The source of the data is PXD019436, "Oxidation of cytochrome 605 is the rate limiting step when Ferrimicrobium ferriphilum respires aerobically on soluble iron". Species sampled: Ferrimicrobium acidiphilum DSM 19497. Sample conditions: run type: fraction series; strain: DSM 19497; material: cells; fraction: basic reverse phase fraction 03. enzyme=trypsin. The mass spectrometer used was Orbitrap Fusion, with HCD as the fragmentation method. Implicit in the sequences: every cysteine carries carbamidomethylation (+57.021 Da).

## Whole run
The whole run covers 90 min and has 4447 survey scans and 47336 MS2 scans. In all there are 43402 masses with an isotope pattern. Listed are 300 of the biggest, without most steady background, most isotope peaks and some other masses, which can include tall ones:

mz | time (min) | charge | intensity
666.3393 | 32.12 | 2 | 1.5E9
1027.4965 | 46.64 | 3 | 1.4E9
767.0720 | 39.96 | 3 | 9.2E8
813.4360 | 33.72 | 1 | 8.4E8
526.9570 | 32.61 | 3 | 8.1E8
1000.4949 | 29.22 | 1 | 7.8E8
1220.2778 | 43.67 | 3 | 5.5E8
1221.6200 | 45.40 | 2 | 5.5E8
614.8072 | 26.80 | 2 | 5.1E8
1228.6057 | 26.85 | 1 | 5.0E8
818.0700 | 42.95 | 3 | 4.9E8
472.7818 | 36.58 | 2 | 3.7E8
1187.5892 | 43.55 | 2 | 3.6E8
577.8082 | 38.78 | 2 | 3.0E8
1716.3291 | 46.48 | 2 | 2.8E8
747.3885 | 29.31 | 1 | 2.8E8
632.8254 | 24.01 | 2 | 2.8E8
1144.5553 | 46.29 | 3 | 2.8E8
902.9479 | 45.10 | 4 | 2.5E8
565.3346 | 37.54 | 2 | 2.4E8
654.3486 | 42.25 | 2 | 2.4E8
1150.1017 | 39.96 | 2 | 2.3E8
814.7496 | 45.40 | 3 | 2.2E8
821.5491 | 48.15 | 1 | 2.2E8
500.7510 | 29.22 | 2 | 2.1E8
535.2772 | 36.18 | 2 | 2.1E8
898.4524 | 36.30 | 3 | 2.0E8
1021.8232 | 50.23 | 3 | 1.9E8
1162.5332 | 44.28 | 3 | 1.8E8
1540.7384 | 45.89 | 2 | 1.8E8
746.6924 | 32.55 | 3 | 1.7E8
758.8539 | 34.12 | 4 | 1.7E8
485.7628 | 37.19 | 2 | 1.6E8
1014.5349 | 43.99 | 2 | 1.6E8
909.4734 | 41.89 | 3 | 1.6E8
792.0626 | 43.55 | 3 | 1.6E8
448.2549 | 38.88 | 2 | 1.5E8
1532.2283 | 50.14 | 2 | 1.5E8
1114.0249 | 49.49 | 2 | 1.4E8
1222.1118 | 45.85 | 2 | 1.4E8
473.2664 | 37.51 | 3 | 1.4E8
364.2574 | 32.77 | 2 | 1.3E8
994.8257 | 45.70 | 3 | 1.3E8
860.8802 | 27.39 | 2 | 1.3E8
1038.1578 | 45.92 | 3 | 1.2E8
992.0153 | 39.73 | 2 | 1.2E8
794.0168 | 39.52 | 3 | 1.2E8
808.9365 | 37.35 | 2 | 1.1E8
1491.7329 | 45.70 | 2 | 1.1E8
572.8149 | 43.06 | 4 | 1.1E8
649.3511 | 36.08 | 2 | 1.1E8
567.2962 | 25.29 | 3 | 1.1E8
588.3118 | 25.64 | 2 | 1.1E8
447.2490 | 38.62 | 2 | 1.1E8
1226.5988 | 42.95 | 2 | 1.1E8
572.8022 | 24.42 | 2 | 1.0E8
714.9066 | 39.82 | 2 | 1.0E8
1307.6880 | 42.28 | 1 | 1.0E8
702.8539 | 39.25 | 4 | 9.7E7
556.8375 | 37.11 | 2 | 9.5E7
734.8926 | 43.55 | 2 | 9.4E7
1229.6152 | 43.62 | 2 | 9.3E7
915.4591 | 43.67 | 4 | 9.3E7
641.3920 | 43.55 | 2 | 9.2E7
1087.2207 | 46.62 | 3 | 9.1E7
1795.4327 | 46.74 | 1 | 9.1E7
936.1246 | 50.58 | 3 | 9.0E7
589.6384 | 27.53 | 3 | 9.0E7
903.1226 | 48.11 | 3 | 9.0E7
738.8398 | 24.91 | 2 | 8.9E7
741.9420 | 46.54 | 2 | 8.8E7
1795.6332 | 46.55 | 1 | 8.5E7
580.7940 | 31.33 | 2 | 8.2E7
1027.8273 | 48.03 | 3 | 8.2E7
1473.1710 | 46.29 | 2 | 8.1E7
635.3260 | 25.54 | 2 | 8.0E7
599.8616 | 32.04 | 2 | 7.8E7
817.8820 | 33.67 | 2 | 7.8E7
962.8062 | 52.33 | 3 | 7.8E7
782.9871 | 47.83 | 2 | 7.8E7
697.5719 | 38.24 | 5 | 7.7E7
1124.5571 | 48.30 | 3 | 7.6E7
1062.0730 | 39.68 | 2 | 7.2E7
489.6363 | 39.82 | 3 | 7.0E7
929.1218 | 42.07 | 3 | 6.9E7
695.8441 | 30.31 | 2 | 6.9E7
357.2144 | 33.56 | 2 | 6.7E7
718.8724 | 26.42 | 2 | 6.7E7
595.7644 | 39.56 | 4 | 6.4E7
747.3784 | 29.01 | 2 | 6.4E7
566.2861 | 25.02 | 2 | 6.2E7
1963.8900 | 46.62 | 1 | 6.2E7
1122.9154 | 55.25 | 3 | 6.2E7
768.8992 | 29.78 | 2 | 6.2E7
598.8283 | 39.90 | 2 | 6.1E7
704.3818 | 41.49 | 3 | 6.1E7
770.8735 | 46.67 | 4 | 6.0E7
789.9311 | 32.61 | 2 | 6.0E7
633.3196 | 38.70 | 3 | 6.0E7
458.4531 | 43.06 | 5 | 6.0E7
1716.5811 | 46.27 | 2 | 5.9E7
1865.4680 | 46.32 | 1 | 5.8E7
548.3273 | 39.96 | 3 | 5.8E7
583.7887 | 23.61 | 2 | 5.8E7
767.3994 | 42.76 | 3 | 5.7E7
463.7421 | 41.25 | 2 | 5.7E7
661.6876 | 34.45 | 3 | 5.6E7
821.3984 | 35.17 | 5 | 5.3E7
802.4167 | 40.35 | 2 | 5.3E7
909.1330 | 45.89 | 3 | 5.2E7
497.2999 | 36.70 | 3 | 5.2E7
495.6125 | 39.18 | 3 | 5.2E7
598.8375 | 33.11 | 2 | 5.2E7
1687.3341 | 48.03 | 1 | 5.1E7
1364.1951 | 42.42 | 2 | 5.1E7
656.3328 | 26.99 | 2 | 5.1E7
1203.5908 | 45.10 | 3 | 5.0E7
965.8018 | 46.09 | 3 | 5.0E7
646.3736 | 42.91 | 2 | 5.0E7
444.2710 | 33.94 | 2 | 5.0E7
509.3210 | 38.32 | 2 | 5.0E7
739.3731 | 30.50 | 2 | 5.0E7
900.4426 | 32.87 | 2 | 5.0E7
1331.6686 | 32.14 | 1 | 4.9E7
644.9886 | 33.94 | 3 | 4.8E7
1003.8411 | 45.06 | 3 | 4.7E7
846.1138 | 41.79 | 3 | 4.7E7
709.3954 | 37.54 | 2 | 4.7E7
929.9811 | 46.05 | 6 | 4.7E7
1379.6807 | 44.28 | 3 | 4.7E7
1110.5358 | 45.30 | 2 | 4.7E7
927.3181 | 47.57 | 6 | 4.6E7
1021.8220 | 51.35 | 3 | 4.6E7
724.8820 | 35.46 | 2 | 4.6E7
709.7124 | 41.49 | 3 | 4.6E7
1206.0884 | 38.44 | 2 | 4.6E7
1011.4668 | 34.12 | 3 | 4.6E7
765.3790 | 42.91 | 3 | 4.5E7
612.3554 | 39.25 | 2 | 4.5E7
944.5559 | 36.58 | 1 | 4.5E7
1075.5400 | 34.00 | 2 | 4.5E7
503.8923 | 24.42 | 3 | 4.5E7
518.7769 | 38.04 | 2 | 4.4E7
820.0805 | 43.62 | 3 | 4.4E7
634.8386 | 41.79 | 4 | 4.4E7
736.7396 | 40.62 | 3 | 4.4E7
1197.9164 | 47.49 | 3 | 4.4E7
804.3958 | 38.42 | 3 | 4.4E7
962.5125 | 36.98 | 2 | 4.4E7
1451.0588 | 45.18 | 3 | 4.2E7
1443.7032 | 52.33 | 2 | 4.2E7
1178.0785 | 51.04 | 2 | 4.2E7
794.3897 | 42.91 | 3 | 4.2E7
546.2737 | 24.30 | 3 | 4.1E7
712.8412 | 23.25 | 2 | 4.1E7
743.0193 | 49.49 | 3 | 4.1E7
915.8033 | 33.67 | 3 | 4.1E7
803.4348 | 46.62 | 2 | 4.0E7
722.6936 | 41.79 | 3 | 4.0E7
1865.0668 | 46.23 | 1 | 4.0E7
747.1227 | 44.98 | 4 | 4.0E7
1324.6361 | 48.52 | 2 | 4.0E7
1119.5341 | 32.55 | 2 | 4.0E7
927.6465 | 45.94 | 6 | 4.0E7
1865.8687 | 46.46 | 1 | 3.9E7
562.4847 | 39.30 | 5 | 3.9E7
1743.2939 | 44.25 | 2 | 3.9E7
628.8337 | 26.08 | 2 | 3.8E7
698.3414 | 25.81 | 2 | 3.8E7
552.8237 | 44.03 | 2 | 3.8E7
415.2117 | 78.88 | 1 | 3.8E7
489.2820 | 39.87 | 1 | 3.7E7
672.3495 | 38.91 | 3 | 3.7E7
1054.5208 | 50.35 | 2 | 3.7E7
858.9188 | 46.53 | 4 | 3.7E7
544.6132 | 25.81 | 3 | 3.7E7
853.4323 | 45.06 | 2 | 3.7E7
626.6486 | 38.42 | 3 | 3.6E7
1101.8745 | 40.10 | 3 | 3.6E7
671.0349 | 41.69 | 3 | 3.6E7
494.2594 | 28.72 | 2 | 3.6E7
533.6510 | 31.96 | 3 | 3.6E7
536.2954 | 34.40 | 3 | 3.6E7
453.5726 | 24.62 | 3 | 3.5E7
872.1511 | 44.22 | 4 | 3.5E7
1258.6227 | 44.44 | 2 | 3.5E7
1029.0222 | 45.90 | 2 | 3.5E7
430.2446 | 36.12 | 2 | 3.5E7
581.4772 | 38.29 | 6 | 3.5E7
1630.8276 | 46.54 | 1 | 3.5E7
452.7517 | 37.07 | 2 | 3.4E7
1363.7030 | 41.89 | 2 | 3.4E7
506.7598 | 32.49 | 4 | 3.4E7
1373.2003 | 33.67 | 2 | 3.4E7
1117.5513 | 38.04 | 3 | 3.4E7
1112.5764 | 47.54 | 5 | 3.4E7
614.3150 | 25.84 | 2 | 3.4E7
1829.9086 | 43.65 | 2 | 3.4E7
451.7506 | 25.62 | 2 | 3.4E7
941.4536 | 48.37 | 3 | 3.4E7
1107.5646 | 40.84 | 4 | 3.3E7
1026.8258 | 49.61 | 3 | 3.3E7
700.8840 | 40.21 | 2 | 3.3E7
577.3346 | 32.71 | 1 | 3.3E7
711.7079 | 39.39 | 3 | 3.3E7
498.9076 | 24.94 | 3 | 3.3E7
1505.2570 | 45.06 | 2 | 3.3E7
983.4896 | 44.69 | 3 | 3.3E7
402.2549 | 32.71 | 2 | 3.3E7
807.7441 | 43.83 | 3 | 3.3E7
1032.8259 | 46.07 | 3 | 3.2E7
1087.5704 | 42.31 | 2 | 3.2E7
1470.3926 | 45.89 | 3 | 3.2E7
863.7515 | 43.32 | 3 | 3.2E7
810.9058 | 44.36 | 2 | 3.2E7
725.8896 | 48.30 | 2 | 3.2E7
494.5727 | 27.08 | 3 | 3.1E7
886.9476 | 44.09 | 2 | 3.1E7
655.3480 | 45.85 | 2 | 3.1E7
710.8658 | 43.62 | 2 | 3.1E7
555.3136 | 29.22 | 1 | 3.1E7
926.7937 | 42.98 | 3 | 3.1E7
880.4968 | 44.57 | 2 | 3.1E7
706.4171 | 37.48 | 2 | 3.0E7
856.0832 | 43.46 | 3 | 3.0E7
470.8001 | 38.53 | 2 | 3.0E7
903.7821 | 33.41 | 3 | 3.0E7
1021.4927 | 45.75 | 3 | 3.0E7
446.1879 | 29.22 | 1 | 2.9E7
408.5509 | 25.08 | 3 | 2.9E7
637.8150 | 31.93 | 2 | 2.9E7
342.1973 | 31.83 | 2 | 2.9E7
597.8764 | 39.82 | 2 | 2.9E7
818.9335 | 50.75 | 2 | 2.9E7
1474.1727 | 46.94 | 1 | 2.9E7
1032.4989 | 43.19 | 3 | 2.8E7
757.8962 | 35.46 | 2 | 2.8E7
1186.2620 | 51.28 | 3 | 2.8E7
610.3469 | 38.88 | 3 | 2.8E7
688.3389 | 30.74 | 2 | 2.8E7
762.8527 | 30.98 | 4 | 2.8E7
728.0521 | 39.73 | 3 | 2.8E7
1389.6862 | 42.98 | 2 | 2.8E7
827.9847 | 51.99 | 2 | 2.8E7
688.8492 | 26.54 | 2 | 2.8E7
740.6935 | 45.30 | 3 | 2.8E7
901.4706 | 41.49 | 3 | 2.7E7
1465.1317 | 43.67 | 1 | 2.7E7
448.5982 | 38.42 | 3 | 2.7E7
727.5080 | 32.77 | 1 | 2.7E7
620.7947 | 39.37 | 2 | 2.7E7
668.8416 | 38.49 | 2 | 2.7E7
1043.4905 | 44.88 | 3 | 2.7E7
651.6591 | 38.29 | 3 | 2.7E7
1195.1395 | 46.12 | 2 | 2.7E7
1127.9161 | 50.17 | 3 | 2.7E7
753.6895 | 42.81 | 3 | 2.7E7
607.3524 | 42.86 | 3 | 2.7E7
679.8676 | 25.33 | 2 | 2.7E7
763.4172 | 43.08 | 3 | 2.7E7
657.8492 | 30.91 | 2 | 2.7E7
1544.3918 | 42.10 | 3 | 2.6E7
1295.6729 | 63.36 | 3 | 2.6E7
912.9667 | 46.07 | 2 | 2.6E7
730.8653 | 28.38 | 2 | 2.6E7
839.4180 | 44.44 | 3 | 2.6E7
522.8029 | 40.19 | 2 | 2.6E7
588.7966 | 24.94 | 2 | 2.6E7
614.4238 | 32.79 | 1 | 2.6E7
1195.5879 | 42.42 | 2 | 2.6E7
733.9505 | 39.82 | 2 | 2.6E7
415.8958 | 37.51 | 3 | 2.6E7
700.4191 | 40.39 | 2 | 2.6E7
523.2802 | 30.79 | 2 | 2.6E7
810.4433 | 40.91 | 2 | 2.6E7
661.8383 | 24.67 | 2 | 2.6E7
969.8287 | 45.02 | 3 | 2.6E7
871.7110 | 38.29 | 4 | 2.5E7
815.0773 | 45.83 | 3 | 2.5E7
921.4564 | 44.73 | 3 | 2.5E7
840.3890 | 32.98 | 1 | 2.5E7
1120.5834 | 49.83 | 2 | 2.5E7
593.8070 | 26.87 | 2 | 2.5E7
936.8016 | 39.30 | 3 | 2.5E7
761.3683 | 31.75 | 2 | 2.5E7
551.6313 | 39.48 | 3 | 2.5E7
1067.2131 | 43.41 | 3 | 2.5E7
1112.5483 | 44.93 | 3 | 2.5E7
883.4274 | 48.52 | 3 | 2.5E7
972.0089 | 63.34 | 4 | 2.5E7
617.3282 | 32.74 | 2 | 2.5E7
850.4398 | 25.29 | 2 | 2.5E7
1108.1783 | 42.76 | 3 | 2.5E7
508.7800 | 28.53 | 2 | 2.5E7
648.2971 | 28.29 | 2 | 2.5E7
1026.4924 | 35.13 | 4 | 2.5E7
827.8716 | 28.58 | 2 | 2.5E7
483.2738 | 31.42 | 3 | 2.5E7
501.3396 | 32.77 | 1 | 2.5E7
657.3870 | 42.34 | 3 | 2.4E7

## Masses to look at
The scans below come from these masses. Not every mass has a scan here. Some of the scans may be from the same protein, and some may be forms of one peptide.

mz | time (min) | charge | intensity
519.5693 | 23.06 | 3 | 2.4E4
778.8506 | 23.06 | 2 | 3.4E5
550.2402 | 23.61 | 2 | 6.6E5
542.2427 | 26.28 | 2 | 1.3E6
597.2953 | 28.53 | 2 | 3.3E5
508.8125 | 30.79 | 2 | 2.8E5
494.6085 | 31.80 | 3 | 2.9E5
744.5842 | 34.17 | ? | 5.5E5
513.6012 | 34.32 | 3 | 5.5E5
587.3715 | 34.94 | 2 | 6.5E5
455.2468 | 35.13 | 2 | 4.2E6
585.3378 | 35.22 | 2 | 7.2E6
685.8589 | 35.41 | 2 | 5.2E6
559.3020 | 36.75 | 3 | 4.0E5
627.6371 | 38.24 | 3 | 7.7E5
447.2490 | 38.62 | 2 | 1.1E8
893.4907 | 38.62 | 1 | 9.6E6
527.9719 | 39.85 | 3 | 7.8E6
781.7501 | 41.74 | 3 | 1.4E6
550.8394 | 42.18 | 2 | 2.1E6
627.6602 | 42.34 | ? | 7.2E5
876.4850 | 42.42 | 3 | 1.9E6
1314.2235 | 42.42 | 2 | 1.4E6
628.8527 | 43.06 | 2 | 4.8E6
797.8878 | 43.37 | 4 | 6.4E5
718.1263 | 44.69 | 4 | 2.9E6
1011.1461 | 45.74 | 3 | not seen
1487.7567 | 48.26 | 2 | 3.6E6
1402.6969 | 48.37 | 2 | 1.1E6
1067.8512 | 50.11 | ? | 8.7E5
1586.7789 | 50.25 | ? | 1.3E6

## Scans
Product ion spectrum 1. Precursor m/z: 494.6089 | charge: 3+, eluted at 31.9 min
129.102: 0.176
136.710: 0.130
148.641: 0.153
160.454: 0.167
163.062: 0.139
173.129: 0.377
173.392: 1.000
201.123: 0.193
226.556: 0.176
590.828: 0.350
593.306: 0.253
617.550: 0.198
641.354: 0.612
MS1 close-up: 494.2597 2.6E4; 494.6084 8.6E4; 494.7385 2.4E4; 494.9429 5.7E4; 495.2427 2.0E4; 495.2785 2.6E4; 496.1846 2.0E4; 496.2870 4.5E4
Proposed sequence: SLTGVVGFKPTYGR
Match confidence: about even
Alternative assignments: none in contention
From: Glutamyl-tRNA(Gln) amidotransferase subunit A (gatA1, A0A0D8FW34), if the peptide is right
Interpreted peaks: 173.129: a2; 201.123: b2; 590.828: y11 2+; 593.306: y5; 641.354: y12 2+

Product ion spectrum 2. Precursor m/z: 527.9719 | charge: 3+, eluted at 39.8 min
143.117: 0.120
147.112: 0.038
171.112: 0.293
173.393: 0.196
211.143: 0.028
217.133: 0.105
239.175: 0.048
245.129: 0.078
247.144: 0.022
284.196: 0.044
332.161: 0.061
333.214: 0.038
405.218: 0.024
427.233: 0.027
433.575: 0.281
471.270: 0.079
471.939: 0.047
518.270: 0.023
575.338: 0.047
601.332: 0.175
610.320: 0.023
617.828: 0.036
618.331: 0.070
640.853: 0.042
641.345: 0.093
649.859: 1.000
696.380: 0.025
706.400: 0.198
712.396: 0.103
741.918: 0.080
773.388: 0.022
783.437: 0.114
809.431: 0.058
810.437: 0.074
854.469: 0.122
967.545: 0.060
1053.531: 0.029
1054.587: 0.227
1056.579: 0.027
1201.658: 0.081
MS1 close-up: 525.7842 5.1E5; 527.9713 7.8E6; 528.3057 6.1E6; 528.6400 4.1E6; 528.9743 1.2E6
Proposed sequence: VALPFSLAAHELSVK
Match confidence: almost certain
Alternative assignments: none in contention
From: N-glycosyltransferase (FEAC_09540, A0A0D8FY92)
Interpreted peaks: 143.117: a2; 147.112: y1; 171.112: b2; 211.143: internal-LP; 217.133: internal-PF-CO; 245.129: internal-PF; 284.196: b3; 332.161: internal-PFS; 333.214: y3; 433.575: y12 3+; 471.270: y13 3+; 575.338: y5; 601.332: y11 2+; 640.853: y12-H2O 2+; 641.345: y12-NH3 2+; 649.859: y12 2+; 706.400: y13 2+; 712.396: y6; 741.918: y14 2+; 783.437: y7; 854.469: y8; 967.545: y9; 1054.587: y10; 1201.658: y11

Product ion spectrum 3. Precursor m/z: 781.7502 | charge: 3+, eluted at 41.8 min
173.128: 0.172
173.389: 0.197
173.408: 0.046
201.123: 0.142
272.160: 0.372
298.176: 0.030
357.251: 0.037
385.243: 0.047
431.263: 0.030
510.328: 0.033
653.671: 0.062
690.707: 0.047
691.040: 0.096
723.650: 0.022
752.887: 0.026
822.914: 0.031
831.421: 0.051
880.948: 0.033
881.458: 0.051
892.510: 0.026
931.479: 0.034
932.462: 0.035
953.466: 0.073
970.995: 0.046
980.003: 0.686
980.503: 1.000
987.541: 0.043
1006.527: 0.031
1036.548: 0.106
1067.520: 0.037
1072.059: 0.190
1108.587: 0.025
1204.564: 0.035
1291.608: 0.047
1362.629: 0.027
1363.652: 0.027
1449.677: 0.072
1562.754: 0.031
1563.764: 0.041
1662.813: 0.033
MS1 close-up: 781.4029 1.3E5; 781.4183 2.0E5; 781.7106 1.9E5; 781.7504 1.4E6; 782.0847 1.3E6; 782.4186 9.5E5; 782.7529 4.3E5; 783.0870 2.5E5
Proposed sequence: SLALPTVVISASHNPYFDNGIK
Match confidence: almost certain
Alternative assignments: none in contention
From: Phosphoglucosamine mutase (glmM, A0A0D8FWV7)
Interpreted peaks: 173.128: a2; 201.123: b2; 272.160: b3; 298.176: internal-PTV; 357.251: a4; 385.243: b4; 431.263: y4; 510.328: internal-PTVVI; 822.914: y15-NH3 2+; 831.421: y15 2+; 880.948: y16 2+; 881.458: y16 2+ 13C; 931.479: y17 2+; 953.466: y8; 970.995: y18-H2O 2+; 980.003: y18 2+; 980.503: y18 2+ 13C; 1036.548: y19 2+; 1067.520: y9; 1072.059: y20 2+; 1204.564: y10; 1291.608: y11; 1362.629: y12; 1449.677: y13; 1562.754: y14; 1563.764: y14 13C

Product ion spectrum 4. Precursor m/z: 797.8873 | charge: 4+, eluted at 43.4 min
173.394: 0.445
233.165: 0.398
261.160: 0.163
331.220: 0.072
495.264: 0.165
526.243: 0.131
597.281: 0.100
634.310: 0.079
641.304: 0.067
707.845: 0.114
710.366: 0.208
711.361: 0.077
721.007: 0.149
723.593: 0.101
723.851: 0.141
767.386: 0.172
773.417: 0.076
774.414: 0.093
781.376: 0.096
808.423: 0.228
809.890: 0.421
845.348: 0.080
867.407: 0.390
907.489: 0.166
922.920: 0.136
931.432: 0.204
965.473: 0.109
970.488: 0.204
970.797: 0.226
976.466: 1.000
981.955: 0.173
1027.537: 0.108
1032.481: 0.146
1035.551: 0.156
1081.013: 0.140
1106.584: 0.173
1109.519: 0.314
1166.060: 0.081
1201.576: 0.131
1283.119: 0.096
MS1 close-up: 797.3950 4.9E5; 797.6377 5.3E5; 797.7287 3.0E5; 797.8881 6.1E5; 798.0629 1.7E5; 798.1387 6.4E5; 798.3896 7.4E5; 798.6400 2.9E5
Proposed sequence: LFPGAHYAIGPTTQDGFFYDFALPDDRR isolated at M+1
Match confidence: almost certain
Alternative assignments: none in contention
From: Threonine--tRNA ligase (thrZ, A0A0D8FXE8)
Interpreted peaks: 233.165: a2; 261.160: b2; 331.220: y2; 495.264: y8 2+; 526.243: internal-PGAHY; 597.281: internal-PGAHYA; 634.310: y10 2+; 641.304: y5-NH3; 707.845: y11 2+; 721.007: y18 3+; 781.376: y12 2+; 809.890: y13 2+; 867.407: y14 2+; 922.920: y15-NH3 2+; 931.432: y15 2+; 976.466: y26 3+; 981.955: y16 2+; 1027.537: b10; 1032.481: y17 2+; 1081.013: y18 2+; 1106.584: b11-H2O; 1109.519: y19 2+; 1166.060: y20 2+; 1201.576: y21 2+; 1283.119: y22 2+

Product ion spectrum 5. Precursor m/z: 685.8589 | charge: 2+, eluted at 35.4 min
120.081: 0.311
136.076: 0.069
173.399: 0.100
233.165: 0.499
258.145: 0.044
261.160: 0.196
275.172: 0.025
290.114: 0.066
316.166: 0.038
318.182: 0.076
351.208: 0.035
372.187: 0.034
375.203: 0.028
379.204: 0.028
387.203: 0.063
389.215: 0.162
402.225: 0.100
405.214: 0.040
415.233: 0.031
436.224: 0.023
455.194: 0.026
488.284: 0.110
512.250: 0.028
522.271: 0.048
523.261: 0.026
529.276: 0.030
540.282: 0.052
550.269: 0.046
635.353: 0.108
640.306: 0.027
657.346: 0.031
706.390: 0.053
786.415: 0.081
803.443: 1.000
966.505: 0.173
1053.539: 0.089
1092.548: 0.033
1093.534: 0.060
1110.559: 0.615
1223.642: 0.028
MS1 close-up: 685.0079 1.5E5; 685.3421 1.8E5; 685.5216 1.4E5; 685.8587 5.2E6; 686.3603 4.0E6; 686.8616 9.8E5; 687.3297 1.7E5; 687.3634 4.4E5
Proposed sequence: FLGSYPAFVNQK
Match confidence: almost certain
Alternative assignments: none in contention
From: Prephenate dehydratase (pheA1, A0A0D8FTF4)
Interpreted peaks: 120.081: Imm-F; 136.076: Imm-Y; 233.165: a2; 258.145: y2-NH3; 261.160: b2; 275.172: y2; 316.166: internal-PAF; 318.182: b3; 372.187: y3-NH3; 387.203: b4-H2O; 389.215: y3; 402.225: y7 2+; 405.214: b4; 415.233: internal-PAFV; 488.284: y4; 529.276: internal-PAFVN; 550.269: b5-H2O; 635.353: y5; 706.390: y6; 786.415: y7-NH3; 803.443: y7; 966.505: y8; 1053.539: y9; 1092.548: y10-H2O; 1093.534: y10-NH3; 1110.559: y10; 1223.642: y11

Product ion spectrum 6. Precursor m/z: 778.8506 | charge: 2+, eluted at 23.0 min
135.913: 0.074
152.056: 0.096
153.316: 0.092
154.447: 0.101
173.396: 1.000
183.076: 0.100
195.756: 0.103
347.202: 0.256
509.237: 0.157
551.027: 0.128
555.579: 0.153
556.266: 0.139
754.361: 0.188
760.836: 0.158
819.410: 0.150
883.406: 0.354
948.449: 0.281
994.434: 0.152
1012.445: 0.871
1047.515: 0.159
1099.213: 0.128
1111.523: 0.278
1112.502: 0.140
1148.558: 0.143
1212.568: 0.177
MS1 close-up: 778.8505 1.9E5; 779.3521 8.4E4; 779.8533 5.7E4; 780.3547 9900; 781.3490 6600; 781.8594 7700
Proposed sequence: EAGSTVEEM(+15.99)M(+15.99)IATR
Match confidence: highly likely
Alternative assignments: none in contention
From: Glutamyl-tRNA(Gln) amidotransferase subunit A (gatA1, A0A0D8FW34)
Interpreted peaks: 183.076: b2-H2O; 347.202: y3; 556.266: y9 2+; 754.361: y6; 819.410: y7-CH4SO; 883.406: y7; 948.449: y8-CH4SO; 994.434: y8-H2O; 1012.445: y8; 1047.515: y9-CH4SO; 1111.523: y9; 1212.568: y10

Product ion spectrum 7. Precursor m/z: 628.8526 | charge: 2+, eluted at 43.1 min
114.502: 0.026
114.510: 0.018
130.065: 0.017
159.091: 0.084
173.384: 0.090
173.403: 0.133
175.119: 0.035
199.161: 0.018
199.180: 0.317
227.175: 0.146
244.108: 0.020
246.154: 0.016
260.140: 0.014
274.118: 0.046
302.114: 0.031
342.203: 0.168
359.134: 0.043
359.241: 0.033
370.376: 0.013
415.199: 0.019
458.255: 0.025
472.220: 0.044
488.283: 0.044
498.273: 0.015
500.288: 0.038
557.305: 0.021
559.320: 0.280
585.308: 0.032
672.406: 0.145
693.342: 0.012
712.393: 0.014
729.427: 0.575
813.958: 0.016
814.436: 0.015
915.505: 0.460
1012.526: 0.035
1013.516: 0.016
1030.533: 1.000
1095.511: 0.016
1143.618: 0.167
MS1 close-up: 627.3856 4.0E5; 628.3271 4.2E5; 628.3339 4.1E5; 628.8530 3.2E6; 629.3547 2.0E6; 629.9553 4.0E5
Proposed sequence: ILDWGIAELAR
Match confidence: almost certain
Alternative assignments: none in contention
From: Glutamyl-tRNA(Gln) amidotransferase subunit A (gatA1, A0A0D8FW34)
Interpreted peaks: 159.091: Imm-W; 175.119: y1; 199.180: a2; 227.175: b2; 244.108: internal-WG; 246.154: y2; 274.118: internal-DW-CO; 302.114: internal-DW; 342.203: b3; 359.134: internal-DWG; 359.241: y3; 415.199: internal-LDW; 458.255: y8 2+; 472.220: internal-LDWG; 488.283: y4; 557.305: a5; 559.320: y5; 585.308: b5; 672.406: y6; 712.393: y7-NH3; 729.427: y7; 915.505: y8; 1012.526: y9-H2O; 1013.516: y9-NH3; 1030.533: y9; 1143.618: y10

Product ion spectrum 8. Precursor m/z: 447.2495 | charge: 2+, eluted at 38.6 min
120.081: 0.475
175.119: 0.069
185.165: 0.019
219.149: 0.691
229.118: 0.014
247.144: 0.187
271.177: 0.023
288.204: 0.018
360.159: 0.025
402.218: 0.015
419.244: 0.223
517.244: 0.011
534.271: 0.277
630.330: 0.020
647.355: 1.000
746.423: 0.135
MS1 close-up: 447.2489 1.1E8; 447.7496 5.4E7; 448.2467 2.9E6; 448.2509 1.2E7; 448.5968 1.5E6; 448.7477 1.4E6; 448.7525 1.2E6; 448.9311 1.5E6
Proposed sequence: FVIDMLR
Match confidence: almost certain
Alternative assignments: none in contention
From: Threonine--tRNA ligase (thrZ, A0A0D8FXE8)
Interpreted peaks: 120.081: Imm-F; 175.119: y1; 219.149: a2; 229.118: internal-ID; 247.144: b2; 271.177: y2-NH3; 288.204: y2; 360.159: internal-IDM; 402.218: y3-NH3; 419.244: y3; 517.244: y4-NH3; 534.271: y4; 630.330: y5-NH3; 647.355: y5; 746.423: y6

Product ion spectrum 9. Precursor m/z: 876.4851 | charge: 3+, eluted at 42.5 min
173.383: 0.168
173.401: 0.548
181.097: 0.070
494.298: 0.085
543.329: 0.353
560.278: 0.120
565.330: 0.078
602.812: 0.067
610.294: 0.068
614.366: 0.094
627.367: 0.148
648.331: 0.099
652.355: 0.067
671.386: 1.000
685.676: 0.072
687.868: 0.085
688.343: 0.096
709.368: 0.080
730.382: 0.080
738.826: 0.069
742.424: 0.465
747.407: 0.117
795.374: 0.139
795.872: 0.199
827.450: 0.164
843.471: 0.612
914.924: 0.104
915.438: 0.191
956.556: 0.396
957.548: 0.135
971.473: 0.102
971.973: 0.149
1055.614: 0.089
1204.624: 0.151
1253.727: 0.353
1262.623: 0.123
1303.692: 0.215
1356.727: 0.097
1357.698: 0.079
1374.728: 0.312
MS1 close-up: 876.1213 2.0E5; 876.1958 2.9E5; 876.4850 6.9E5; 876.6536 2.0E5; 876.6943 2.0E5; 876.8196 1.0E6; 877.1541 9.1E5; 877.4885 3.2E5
Proposed sequence: LTNGVYVGLTEGVAPTVLTAGAPAVTR
Match confidence: highly likely
Alternative assignments: none in contention
From: N-acetylglucosaminyl-diphospho-decaprenol L-rhamnosyltransferase (wbbL1, A0A0D8FXU0)
Interpreted peaks: 543.329: y5; 614.366: y6; 627.367: y13 2+; 648.331: b6; 671.386: y7; 730.382: b7-NH3; 742.424: y8; 747.407: b7; 843.471: y9; 956.556: y10; 1204.624: b12; 1253.727: y13; 1303.692: b13; 1356.727: b14-H2O; 1357.698: b14-NH3; 1374.728: b14

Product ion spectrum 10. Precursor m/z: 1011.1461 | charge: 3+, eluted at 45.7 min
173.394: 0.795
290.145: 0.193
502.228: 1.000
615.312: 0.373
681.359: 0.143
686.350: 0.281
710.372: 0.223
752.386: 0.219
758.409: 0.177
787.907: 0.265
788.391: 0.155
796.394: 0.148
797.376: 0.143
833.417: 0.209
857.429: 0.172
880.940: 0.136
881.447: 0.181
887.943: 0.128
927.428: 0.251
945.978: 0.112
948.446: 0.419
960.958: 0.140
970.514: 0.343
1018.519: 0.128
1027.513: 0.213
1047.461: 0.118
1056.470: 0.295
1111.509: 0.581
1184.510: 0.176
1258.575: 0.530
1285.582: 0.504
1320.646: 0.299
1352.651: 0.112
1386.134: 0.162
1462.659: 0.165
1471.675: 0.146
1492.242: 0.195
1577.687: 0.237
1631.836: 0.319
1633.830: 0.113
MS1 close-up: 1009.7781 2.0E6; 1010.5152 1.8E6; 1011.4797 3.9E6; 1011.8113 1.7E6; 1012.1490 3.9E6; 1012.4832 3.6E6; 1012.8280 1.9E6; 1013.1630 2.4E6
Proposed sequence: LFPGAHYAIGPTTQDGFFYDFALPDDR
Match confidence: almost certain
Alternative assignments: none in contention
From: Threonine--tRNA ligase (thrZ, A0A0D8FXE8)
Interpreted peaks: 290.145: y2; 502.228: y4; 615.312: y5; 686.350: y6; 833.417: y7; 857.429: b8; 948.446: y8; 960.958: b18 2+; 970.514: b9; 1111.509: y9; 1258.575: y10; 1386.134: y25 2+; 1462.659: y12; 1577.687: y13

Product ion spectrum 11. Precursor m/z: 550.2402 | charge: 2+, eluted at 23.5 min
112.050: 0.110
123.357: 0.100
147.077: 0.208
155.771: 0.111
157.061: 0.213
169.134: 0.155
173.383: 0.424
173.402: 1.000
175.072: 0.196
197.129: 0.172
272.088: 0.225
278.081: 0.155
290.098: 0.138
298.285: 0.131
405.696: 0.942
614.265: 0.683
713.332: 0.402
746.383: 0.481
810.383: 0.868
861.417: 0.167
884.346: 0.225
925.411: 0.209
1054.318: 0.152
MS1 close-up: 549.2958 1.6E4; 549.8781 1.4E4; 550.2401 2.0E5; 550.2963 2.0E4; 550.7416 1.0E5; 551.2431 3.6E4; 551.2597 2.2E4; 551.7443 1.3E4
Proposed sequence: SSDPVEM(+15.99)YR
Match confidence: almost certain
Alternative assignments: none in contention
From: Glutamyl-tRNA(Gln) amidotransferase subunit A (gatA1, A0A0D8FW34)
Interpreted peaks: 147.077: a2; 157.061: b2-H2O; 169.134: internal-PV-CO; 175.072: b2; 197.129: internal-PV; 272.088: b3-H2O; 290.098: b3; 405.696: y6 2+; 614.265: y4; 713.332: y5; 746.383: y6-CH4SO; 810.383: y6; 861.417: y7-CH4SO; 925.411: y7

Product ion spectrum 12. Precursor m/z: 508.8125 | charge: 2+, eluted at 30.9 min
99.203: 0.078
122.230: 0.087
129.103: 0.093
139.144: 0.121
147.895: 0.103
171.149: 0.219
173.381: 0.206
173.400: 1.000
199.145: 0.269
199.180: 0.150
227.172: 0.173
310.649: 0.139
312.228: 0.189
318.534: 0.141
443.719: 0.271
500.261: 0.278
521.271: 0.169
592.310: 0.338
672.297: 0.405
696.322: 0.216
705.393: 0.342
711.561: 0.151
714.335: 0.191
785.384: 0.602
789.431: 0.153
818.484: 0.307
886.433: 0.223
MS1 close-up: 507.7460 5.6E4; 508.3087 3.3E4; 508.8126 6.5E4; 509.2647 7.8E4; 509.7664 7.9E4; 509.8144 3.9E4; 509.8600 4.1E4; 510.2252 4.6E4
Proposed sequence: VVILAGVM(+15.99)AK
Match confidence: highly likely
Alternative assignments: none in contention
From: NADH-quinone oxidoreductase subunit M (nuoM, A0A0D8FWL1)
Interpreted peaks: 129.103: y1-H2O; 171.149: a2; 199.145: b2; 312.228: b3; 521.271: y5; 592.310: y6; 705.393: y7; 818.484: y8

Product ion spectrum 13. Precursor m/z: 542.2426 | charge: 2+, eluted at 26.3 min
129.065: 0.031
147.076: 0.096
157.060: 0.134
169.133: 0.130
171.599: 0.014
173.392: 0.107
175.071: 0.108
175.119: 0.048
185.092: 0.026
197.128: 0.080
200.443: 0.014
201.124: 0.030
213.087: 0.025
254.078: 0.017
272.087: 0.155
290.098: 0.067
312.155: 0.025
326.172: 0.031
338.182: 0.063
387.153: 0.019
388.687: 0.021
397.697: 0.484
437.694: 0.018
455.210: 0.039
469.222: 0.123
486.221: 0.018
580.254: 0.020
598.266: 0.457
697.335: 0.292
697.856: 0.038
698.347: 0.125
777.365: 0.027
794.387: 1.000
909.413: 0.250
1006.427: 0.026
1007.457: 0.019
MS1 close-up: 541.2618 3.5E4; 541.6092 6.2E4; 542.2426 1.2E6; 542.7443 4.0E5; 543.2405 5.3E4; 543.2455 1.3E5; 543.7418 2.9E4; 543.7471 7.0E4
Against scan 11, the neutral mass is about 16.00 Da lighter. The peaks in common include that scan's b2 and b3. Shifted by that mass, divided by the ion's charge: scan 11's y4 to 598.266, y5 to 697.335, y6 to 794.387, y6 2+ to 397.697, y7 to 909.413.
Proposed sequence: SSDPVEMYR
Match confidence: almost certain
Alternative assignments: none in contention
From: Glutamyl-tRNA(Gln) amidotransferase subunit A (gatA1, A0A0D8FW34)
Interpreted peaks: 147.076: a2; 157.060: b2-H2O; 169.133: internal-PV-CO; 175.071: b2; 175.119: y1; 185.092: internal-DP-CO; 197.128: internal-PV; 213.087: internal-DP; 272.087: b3-H2O; 290.098: b3; 312.155: internal-DPV; 326.172: internal-PVE; 338.182: y2; 387.153: b4; 388.687: y6-H2O 2+; 397.697: y6 2+; 455.210: y7 2+; 469.222: y3; 486.221: b5; 580.254: y4-H2O; 598.266: y4; 697.335: y5; 777.365: y6-NH3; 794.387: y6; 909.413: y7

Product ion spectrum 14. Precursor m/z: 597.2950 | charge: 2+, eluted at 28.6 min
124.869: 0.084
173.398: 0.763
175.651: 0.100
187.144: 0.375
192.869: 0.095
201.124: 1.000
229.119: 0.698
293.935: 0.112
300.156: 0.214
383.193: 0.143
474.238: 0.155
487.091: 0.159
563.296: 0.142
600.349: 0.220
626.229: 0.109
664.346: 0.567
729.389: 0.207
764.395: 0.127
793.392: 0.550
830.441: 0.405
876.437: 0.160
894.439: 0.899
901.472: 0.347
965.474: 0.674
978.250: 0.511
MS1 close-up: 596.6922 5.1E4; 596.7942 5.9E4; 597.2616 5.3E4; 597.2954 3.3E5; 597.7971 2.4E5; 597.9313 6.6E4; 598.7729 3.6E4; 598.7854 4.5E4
Proposed sequence: DLATETQM(+15.99)LR
Match confidence: almost certain
Alternative assignments: none in contention
From: N-glycosyltransferase (FEAC_09540, A0A0D8FY92)
Interpreted peaks: 201.124: a2; 229.119: b2; 300.156: b3; 383.193: b4-H2O; 474.238: y8-H2O 2+; 563.296: y4; 600.349: y5-CH4SO; 664.346: y5; 729.389: y6-CH4SO; 793.392: y6; 830.441: y7-CH4SO; 894.439: y7; 901.472: y8-CH4SO; 965.474: y8

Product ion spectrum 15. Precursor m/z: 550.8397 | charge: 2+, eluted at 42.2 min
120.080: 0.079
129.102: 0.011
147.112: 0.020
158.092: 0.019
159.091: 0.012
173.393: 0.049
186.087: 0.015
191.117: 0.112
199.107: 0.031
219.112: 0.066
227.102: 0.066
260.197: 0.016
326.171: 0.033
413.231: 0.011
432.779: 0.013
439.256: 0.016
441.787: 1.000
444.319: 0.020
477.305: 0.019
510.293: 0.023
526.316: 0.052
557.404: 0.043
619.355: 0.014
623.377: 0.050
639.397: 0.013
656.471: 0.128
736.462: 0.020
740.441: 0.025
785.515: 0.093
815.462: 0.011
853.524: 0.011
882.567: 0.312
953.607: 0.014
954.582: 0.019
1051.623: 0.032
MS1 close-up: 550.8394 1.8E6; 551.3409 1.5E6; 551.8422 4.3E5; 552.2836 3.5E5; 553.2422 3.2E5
Proposed sequence: FAPEVIALLK
Match confidence: almost certain
Alternative assignments: none in contention
From: Acyl-CoA dehydrogenase (acdA5, A0A0D8FQ85)
Interpreted peaks: 120.080: Imm-F; 129.102: y1-H2O; 147.112: y1; 191.117: a2; 199.107: internal-PE-CO; 219.112: b2; 227.102: internal-PE; 260.197: y2; 326.171: internal-PEV; 432.779: y8-H2O 2+; 439.256: internal-PEVI; 441.787: y8 2+; 444.319: y4; 477.305: y9 2+; 510.293: internal-PEVIA; 557.404: y5; 623.377: internal-PEVIAL; 656.471: y6; 785.515: y7; 882.567: y8; 953.607: y9

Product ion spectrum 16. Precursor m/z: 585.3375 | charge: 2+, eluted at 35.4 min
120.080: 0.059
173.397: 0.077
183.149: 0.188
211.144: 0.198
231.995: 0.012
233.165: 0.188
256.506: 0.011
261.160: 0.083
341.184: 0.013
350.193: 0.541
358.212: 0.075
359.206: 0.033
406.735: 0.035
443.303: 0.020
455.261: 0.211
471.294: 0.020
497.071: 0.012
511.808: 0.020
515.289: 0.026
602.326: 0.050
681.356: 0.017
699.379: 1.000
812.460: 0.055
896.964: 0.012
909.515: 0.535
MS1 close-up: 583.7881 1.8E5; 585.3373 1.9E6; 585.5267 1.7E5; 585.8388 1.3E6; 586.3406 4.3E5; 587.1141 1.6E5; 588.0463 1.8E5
Proposed sequence: FLPLPSGVPSR
Match confidence: almost certain
Alternative assignments: none in contention
From: Transport permease protein (FEAC_26420, A0A0D8FRM3)
Interpreted peaks: 120.080: Imm-F; 183.149: internal-LP-CO; 211.144: internal-LP; 233.165: a2; 261.160: b2; 341.184: y7-H2O 2+; 350.193: y7 2+; 358.212: b3; 359.206: y3; 406.735: y8 2+; 443.303: a4; 455.261: y9 2+; 471.294: b4; 511.808: y10 2+; 515.289: y5; 602.326: y6; 699.379: y7; 812.460: y8; 909.515: y9

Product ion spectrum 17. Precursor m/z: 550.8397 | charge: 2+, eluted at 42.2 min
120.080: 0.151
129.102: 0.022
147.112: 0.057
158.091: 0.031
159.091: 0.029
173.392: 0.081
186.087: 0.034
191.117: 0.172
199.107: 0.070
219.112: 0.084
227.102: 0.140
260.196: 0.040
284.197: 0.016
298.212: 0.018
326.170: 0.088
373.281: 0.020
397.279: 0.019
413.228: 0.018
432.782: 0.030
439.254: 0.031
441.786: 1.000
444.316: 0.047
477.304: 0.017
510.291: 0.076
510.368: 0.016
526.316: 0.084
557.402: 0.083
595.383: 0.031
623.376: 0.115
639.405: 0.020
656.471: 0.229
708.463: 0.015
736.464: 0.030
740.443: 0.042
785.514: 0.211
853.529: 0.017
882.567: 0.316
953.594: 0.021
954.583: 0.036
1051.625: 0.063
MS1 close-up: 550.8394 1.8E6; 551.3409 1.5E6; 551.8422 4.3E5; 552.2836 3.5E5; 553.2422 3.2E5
Same precursor as scan 15 and at about the same time. The peaks in common include scan 15's y4, y5, y6, y7, y8, y8 2+, y9 and y9 2+.
Proposed sequence: FAPEVIALLK
Match confidence: almost certain
Alternative assignments: none in contention
From: Acyl-CoA dehydrogenase (acdA5, A0A0D8FQ85)
Interpreted peaks: 120.080: Imm-F; 129.102: y1-H2O; 147.112: y1; 191.117: a2; 199.107: internal-PE-CO; 219.112: b2; 227.102: internal-PE; 260.196: y2; 284.197: internal-VIA; 298.212: internal-IAL; 326.170: internal-PEV; 373.281: y3; 397.279: internal-VIAL; 432.782: y8-H2O 2+; 439.254: internal-PEVI; 441.786: y8 2+; 444.316: y4; 477.304: y9 2+; 510.291: internal-PEVIA; 557.402: y5; 623.376: internal-PEVIAL; 656.471: y6; 785.514: y7; 882.567: y8; 953.594: y9

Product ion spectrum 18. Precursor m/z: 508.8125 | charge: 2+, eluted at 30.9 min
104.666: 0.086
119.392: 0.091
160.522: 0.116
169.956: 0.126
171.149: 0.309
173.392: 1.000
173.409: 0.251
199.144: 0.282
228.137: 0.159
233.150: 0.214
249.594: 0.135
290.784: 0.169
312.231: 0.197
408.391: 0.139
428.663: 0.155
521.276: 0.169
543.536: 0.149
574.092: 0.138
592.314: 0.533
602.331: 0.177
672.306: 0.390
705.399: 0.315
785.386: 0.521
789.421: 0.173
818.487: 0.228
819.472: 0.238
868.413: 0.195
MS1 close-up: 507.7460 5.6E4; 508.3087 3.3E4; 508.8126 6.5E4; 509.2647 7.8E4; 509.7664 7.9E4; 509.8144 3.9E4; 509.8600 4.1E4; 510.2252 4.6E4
Same precursor as scan 12 and at about the same time. Shared peaks include scan 12's b2, b3, y5, y6, y7 and y8.
Proposed sequence: VVILAGVM(+15.99)AK
Match confidence: highly likely
Alternative assignments: none in contention
From: NADH-quinone oxidoreductase subunit M (nuoM, A0A0D8FWL1)
Interpreted peaks: 171.149: a2; 199.144: b2; 228.137: internal-AGV; 312.231: b3; 521.276: y5; 592.314: y6; 705.399: y7; 818.487: y8

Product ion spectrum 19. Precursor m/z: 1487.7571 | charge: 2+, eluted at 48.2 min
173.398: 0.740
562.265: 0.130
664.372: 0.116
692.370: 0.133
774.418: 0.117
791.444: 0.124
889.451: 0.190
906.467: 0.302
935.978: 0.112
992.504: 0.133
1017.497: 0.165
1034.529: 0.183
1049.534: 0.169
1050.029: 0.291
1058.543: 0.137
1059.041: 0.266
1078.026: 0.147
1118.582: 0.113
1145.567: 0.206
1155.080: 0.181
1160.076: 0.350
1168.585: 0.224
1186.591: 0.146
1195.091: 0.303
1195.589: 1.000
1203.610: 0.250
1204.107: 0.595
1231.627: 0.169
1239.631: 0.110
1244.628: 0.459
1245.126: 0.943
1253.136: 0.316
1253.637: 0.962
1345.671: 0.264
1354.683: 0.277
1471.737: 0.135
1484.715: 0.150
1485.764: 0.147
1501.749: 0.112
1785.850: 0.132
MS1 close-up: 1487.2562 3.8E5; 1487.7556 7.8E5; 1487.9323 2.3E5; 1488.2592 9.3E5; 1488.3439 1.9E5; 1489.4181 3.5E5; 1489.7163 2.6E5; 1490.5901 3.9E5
Proposed sequence: no confident match

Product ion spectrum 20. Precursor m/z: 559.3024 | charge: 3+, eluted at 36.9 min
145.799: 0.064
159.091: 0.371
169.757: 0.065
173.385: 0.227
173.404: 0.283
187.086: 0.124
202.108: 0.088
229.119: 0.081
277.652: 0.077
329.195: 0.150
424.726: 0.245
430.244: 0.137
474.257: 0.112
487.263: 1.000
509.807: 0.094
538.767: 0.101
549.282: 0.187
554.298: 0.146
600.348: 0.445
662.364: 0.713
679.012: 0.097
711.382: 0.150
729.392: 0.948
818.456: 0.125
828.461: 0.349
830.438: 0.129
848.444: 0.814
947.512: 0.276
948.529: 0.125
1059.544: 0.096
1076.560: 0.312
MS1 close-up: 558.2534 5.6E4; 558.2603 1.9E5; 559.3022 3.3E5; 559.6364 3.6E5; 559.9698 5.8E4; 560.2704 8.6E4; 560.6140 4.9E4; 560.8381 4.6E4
Proposed sequence: HPQSVLWVELGTGPR
Match confidence: almost certain
Alternative assignments: none in contention
From: N-acetylglucosaminyl-diphospho-decaprenol L-rhamnosyltransferase (wbbL1, A0A0D8FXU0)
Interpreted peaks: 159.091: Imm-W; 229.119: internal-VE; 329.195: y3; 424.726: b7 2+; 430.244: y4; 474.257: b8 2+; 487.263: y5; 549.282: b5; 600.348: y6; 662.364: b6; 711.382: y7-H2O; 729.392: y7; 828.461: y8; 830.438: b7-H2O; 848.444: b7; 947.512: b8; 1076.560: b9

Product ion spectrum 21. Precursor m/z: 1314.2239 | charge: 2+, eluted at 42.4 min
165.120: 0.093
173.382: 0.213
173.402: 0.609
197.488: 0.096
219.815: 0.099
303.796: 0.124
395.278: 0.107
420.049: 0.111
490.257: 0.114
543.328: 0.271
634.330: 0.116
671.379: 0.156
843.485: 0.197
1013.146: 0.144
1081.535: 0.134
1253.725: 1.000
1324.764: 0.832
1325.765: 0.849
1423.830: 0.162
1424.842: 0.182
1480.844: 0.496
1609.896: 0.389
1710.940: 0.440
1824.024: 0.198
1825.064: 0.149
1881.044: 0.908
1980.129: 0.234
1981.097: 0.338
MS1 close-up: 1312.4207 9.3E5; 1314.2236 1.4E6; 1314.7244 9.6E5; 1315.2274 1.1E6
The same neutral mass as scan 9, in a different charge state and at about the same time. Recurring here: scan 9's y5, y7 and y13.
Proposed sequence: LTNGVYVGLTEGVAPTVLTAGAPAVTR
Match confidence: highly likely
Alternative assignments: none in contention
From: N-acetylglucosaminyl-diphospho-decaprenol L-rhamnosyltransferase (wbbL1, A0A0D8FXU0)
Interpreted peaks: 543.328: y5; 671.379: y7; 1253.725: y13; 1324.764: y14; 1325.765: y14 13C; 1423.830: y15; 1424.842: y15 13C; 1480.844: y16; 1609.896: y17; 1710.940: y18; 1824.024: y19; 1881.044: y20; 1980.129: y21

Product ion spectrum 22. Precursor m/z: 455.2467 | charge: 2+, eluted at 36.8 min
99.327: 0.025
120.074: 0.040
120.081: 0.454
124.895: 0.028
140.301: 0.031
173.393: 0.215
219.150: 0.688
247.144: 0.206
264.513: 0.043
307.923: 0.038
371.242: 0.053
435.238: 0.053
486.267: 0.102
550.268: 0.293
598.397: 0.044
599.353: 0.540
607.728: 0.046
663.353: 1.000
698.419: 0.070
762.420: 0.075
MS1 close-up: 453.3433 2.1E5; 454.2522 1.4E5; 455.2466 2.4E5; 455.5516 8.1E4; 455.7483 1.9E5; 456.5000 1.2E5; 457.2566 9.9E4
Compared with scan 8, the neutral mass is about 15.99 Da heavier. The peaks in common include that scan's b2. Moved by the same mass: that scan's y3 to 435.238, y4 to 550.268, y5 to 663.353, y6 to 762.420.
Proposed sequence: FVIDM(+15.99)LR
Match confidence: almost certain
Alternative assignments: none in contention
From: Threonine--tRNA ligase (thrZ, A0A0D8FXE8)
Interpreted peaks: 120.081: Imm-F; 219.150: a2; 247.144: b2; 371.242: y3-CH4SO; 435.238: y3; 486.267: y4-CH4SO; 550.268: y4; 599.353: y5-CH4SO; 663.353: y5; 698.419: y6-CH4SO; 762.420: y6

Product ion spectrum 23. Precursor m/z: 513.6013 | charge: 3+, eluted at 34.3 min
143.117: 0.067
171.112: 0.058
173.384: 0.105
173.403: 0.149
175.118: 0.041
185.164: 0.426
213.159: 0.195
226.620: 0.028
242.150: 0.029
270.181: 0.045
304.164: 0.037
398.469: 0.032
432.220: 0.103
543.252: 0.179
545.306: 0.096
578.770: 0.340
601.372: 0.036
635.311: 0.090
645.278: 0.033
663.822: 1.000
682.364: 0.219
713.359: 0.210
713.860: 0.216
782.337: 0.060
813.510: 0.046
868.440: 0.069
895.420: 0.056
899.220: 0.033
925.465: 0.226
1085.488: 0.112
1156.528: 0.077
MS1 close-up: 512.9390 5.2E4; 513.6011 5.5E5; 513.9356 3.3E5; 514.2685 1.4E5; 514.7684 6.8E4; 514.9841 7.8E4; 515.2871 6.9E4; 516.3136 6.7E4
Proposed sequence: IVGLACGWHLQER
Match confidence: almost certain
Alternative assignments: none in contention
From: D-amino acid dehydrogenase small subunit (dadA, A0A0D8FRL8)
Interpreted peaks: 143.117: internal-GL-CO; 171.112: internal-GL; 175.118: y1; 185.164: a2; 213.159: b2; 242.150: internal-LQ; 270.181: b3; 304.164: y2; 432.220: y3; 543.252: y8 2+; 545.306: y4; 578.770: y9 2+; 635.311: y10 2+; 663.822: y11 2+; 682.364: y5; 713.359: y12 2+; 713.860: y12 2+ 13C; 868.440: y6; 925.465: y7; 1085.488: y8; 1156.528: y9

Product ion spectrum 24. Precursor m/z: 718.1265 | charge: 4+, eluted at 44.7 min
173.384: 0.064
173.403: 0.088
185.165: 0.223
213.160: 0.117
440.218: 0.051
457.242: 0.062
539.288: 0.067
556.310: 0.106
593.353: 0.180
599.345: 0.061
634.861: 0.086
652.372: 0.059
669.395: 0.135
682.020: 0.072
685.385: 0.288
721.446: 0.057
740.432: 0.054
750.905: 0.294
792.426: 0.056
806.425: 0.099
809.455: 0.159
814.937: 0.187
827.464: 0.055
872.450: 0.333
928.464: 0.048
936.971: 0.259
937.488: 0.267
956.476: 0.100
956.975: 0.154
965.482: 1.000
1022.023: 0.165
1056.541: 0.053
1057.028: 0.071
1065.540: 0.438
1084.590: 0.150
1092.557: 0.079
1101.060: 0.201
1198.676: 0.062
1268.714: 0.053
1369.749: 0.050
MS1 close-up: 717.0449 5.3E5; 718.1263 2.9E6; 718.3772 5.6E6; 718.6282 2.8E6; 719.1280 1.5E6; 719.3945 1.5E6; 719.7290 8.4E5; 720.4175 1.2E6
Proposed sequence: VLSAANLASLGEDQMTALFSEKPALHR
Match confidence: almost certain
Alternative assignments: none in contention
From: HhH-GPD superfamily base excision DNA repair protein (FEAC_01130, A0A0D8FY85)
Interpreted peaks: 185.165: a2; 213.160: b2; 539.288: b6-NH3; 556.310: b6; 593.353: y5; 599.345: y10 2+; 634.861: y11 2+; 652.372: b7-NH3; 669.395: b7; 685.385: y12 2+; 721.446: y6; 740.432: b8; 750.905: y13 2+; 806.425: y14-NH3 2+; 809.455: b9-H2O; 814.937: y14 2+; 827.464: b9; 872.450: y15 2+; 928.464: y16-NH3 2+; 936.971: y16 2+; 956.476: y17-H2O 2+; 956.975: y17-NH3 2+; 965.482: y17 2+; 1022.023: y18 2+; 1056.541: y19-H2O 2+; 1057.028: y19-NH3 2+; 1065.540: y19 2+; 1084.590: y9; 1101.060: y20 2+; 1268.714: y11

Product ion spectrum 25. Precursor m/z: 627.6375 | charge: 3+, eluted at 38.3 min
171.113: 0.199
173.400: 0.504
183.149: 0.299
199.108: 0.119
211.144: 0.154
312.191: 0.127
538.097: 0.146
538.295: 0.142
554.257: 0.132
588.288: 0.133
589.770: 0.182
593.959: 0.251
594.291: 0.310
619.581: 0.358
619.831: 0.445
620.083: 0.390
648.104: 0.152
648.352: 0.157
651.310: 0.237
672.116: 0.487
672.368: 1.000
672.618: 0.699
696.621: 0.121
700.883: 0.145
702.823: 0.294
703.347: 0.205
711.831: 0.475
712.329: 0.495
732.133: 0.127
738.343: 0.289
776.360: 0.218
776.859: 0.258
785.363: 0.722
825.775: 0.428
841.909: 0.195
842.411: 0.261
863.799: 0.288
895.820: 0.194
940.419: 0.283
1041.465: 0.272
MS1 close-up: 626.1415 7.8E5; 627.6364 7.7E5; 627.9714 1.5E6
Proposed sequence: TPIFPFHTW(+15.99)SPDTYR
Match confidence: highly likely
Alternative assignments: none in contention
From: NADH-quinone oxidoreductase subunit M (nuoM, A0A0D8FWL1)
Interpreted peaks: 171.113: a2; 199.108: b2; 312.191: b3; 538.295: b5-H2O; 554.257: y4; 589.770: y9 2+; 593.959: y14 3+; 594.291: y14 3+ 13C; 651.310: y5; 702.823: y11-H2O 2+; 711.831: y11 2+; 712.329: y11 2+ 13C; 738.343: y6; 776.360: y12-H2O 2+; 776.859: y12-H2O 2+ 13C; 785.363: y12 2+; 841.909: y13 2+; 842.411: y13 2+ 13C; 940.419: y7; 1041.465: y8

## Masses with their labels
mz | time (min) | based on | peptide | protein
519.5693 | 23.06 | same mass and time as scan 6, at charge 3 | EAGSTVEEM(+15.99)M(+15.99)IATR | gatA1
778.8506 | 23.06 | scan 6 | EAGSTVEEM(+15.99)M(+15.99)IATR | gatA1
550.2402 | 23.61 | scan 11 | SSDPVEM(+15.99)YR | gatA1
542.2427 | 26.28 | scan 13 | SSDPVEMYR | gatA1
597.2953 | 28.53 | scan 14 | DLATETQM(+15.99)LR | N-glycosyltransferase (A0A0D8FY92)
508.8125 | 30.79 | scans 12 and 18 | VVILAGVM(+15.99)AK | nuoM
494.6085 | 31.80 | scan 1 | SLTGVVGFKPTYGR (uncertain) | gatA1, if the peptide is right
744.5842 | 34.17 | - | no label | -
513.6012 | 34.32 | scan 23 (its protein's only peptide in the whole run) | IVGLACGWHLQER | dadA (rests on one peptide)
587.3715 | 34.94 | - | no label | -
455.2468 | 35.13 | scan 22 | FVIDM(+15.99)LR | thrZ
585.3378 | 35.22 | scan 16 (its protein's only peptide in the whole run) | FLPLPSGVPSR | Transport permease protein (A0A0D8FRM3) (rests on one peptide)
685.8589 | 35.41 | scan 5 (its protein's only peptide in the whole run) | FLGSYPAFVNQK | pheA1 (rests on one peptide)
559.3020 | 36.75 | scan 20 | HPQSVLWVELGTGPR | wbbL1
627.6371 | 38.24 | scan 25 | TPIFPFHTW(+15.99)SPDTYR | nuoM
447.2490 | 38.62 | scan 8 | FVIDMLR | thrZ
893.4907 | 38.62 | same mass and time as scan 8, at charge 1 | FVIDMLR | thrZ
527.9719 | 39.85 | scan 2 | VALPFSLAAHELSVK | N-glycosyltransferase (A0A0D8FY92)
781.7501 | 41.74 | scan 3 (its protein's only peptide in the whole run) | SLALPTVVISASHNPYFDNGIK | glmM (rests on one peptide)
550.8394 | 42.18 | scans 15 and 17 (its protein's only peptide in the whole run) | FAPEVIALLK | acdA5 (rests on one peptide)
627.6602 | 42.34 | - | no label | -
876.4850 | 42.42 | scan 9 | LTNGVYVGLTEGVAPTVLTAGAPAVTR | wbbL1
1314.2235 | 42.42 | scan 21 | LTNGVYVGLTEGVAPTVLTAGAPAVTR | wbbL1
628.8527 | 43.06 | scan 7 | ILDWGIAELAR | gatA1
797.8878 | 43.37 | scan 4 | LFPGAHYAIGPTTQDGFFYDFALPDDRR isolated at M+1 | thrZ
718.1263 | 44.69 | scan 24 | VLSAANLASLGEDQMTALFSEKPALHR | HhH-GPD superfamily base excision DNA repair protein (A0A0D8FY85)
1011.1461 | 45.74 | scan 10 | LFPGAHYAIGPTTQDGFFYDFALPDDR | thrZ
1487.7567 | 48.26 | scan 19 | no label | -
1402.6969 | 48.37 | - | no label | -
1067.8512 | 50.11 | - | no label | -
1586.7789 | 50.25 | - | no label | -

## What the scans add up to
- Scans 2 and 14: 2 peptides of N-glycosyltransferase (FEAC_09540, A0A0D8FY92). These scans cover residues 276-290 and 416-425 of its 1240 residues.
- Scans 4, 8, 10 and 22: 3 peptides of Threonine--tRNA ligase (thrZ, A0A0D8FXE8). These scans cover residues 81-108 and 404-410 of its 643 residues.
- Scans 6, 7, 11 and 13: 3 peptides of Glutamyl-tRNA(Gln) amidotransferase subunit A (gatA1, A0A0D8FW34). These scans cover residues 5-15, 334-347 and 415-423 of its 478 residues. Scan 1 may belong here too.
- Scans 9, 20 and 21: 2 peptides of N-acetylglucosaminyl-diphospho-decaprenol L-rhamnosyltransferase (wbbL1, A0A0D8FXU0). These scans cover residues 774-788 and 795-821 of its 961 residues.
- Scans 12, 18 and 25: 2 peptides of NADH-quinone oxidoreductase subunit M (nuoM, A0A0D8FWL1). These scans cover residues 225-239 and 246-255 of its 511 residues.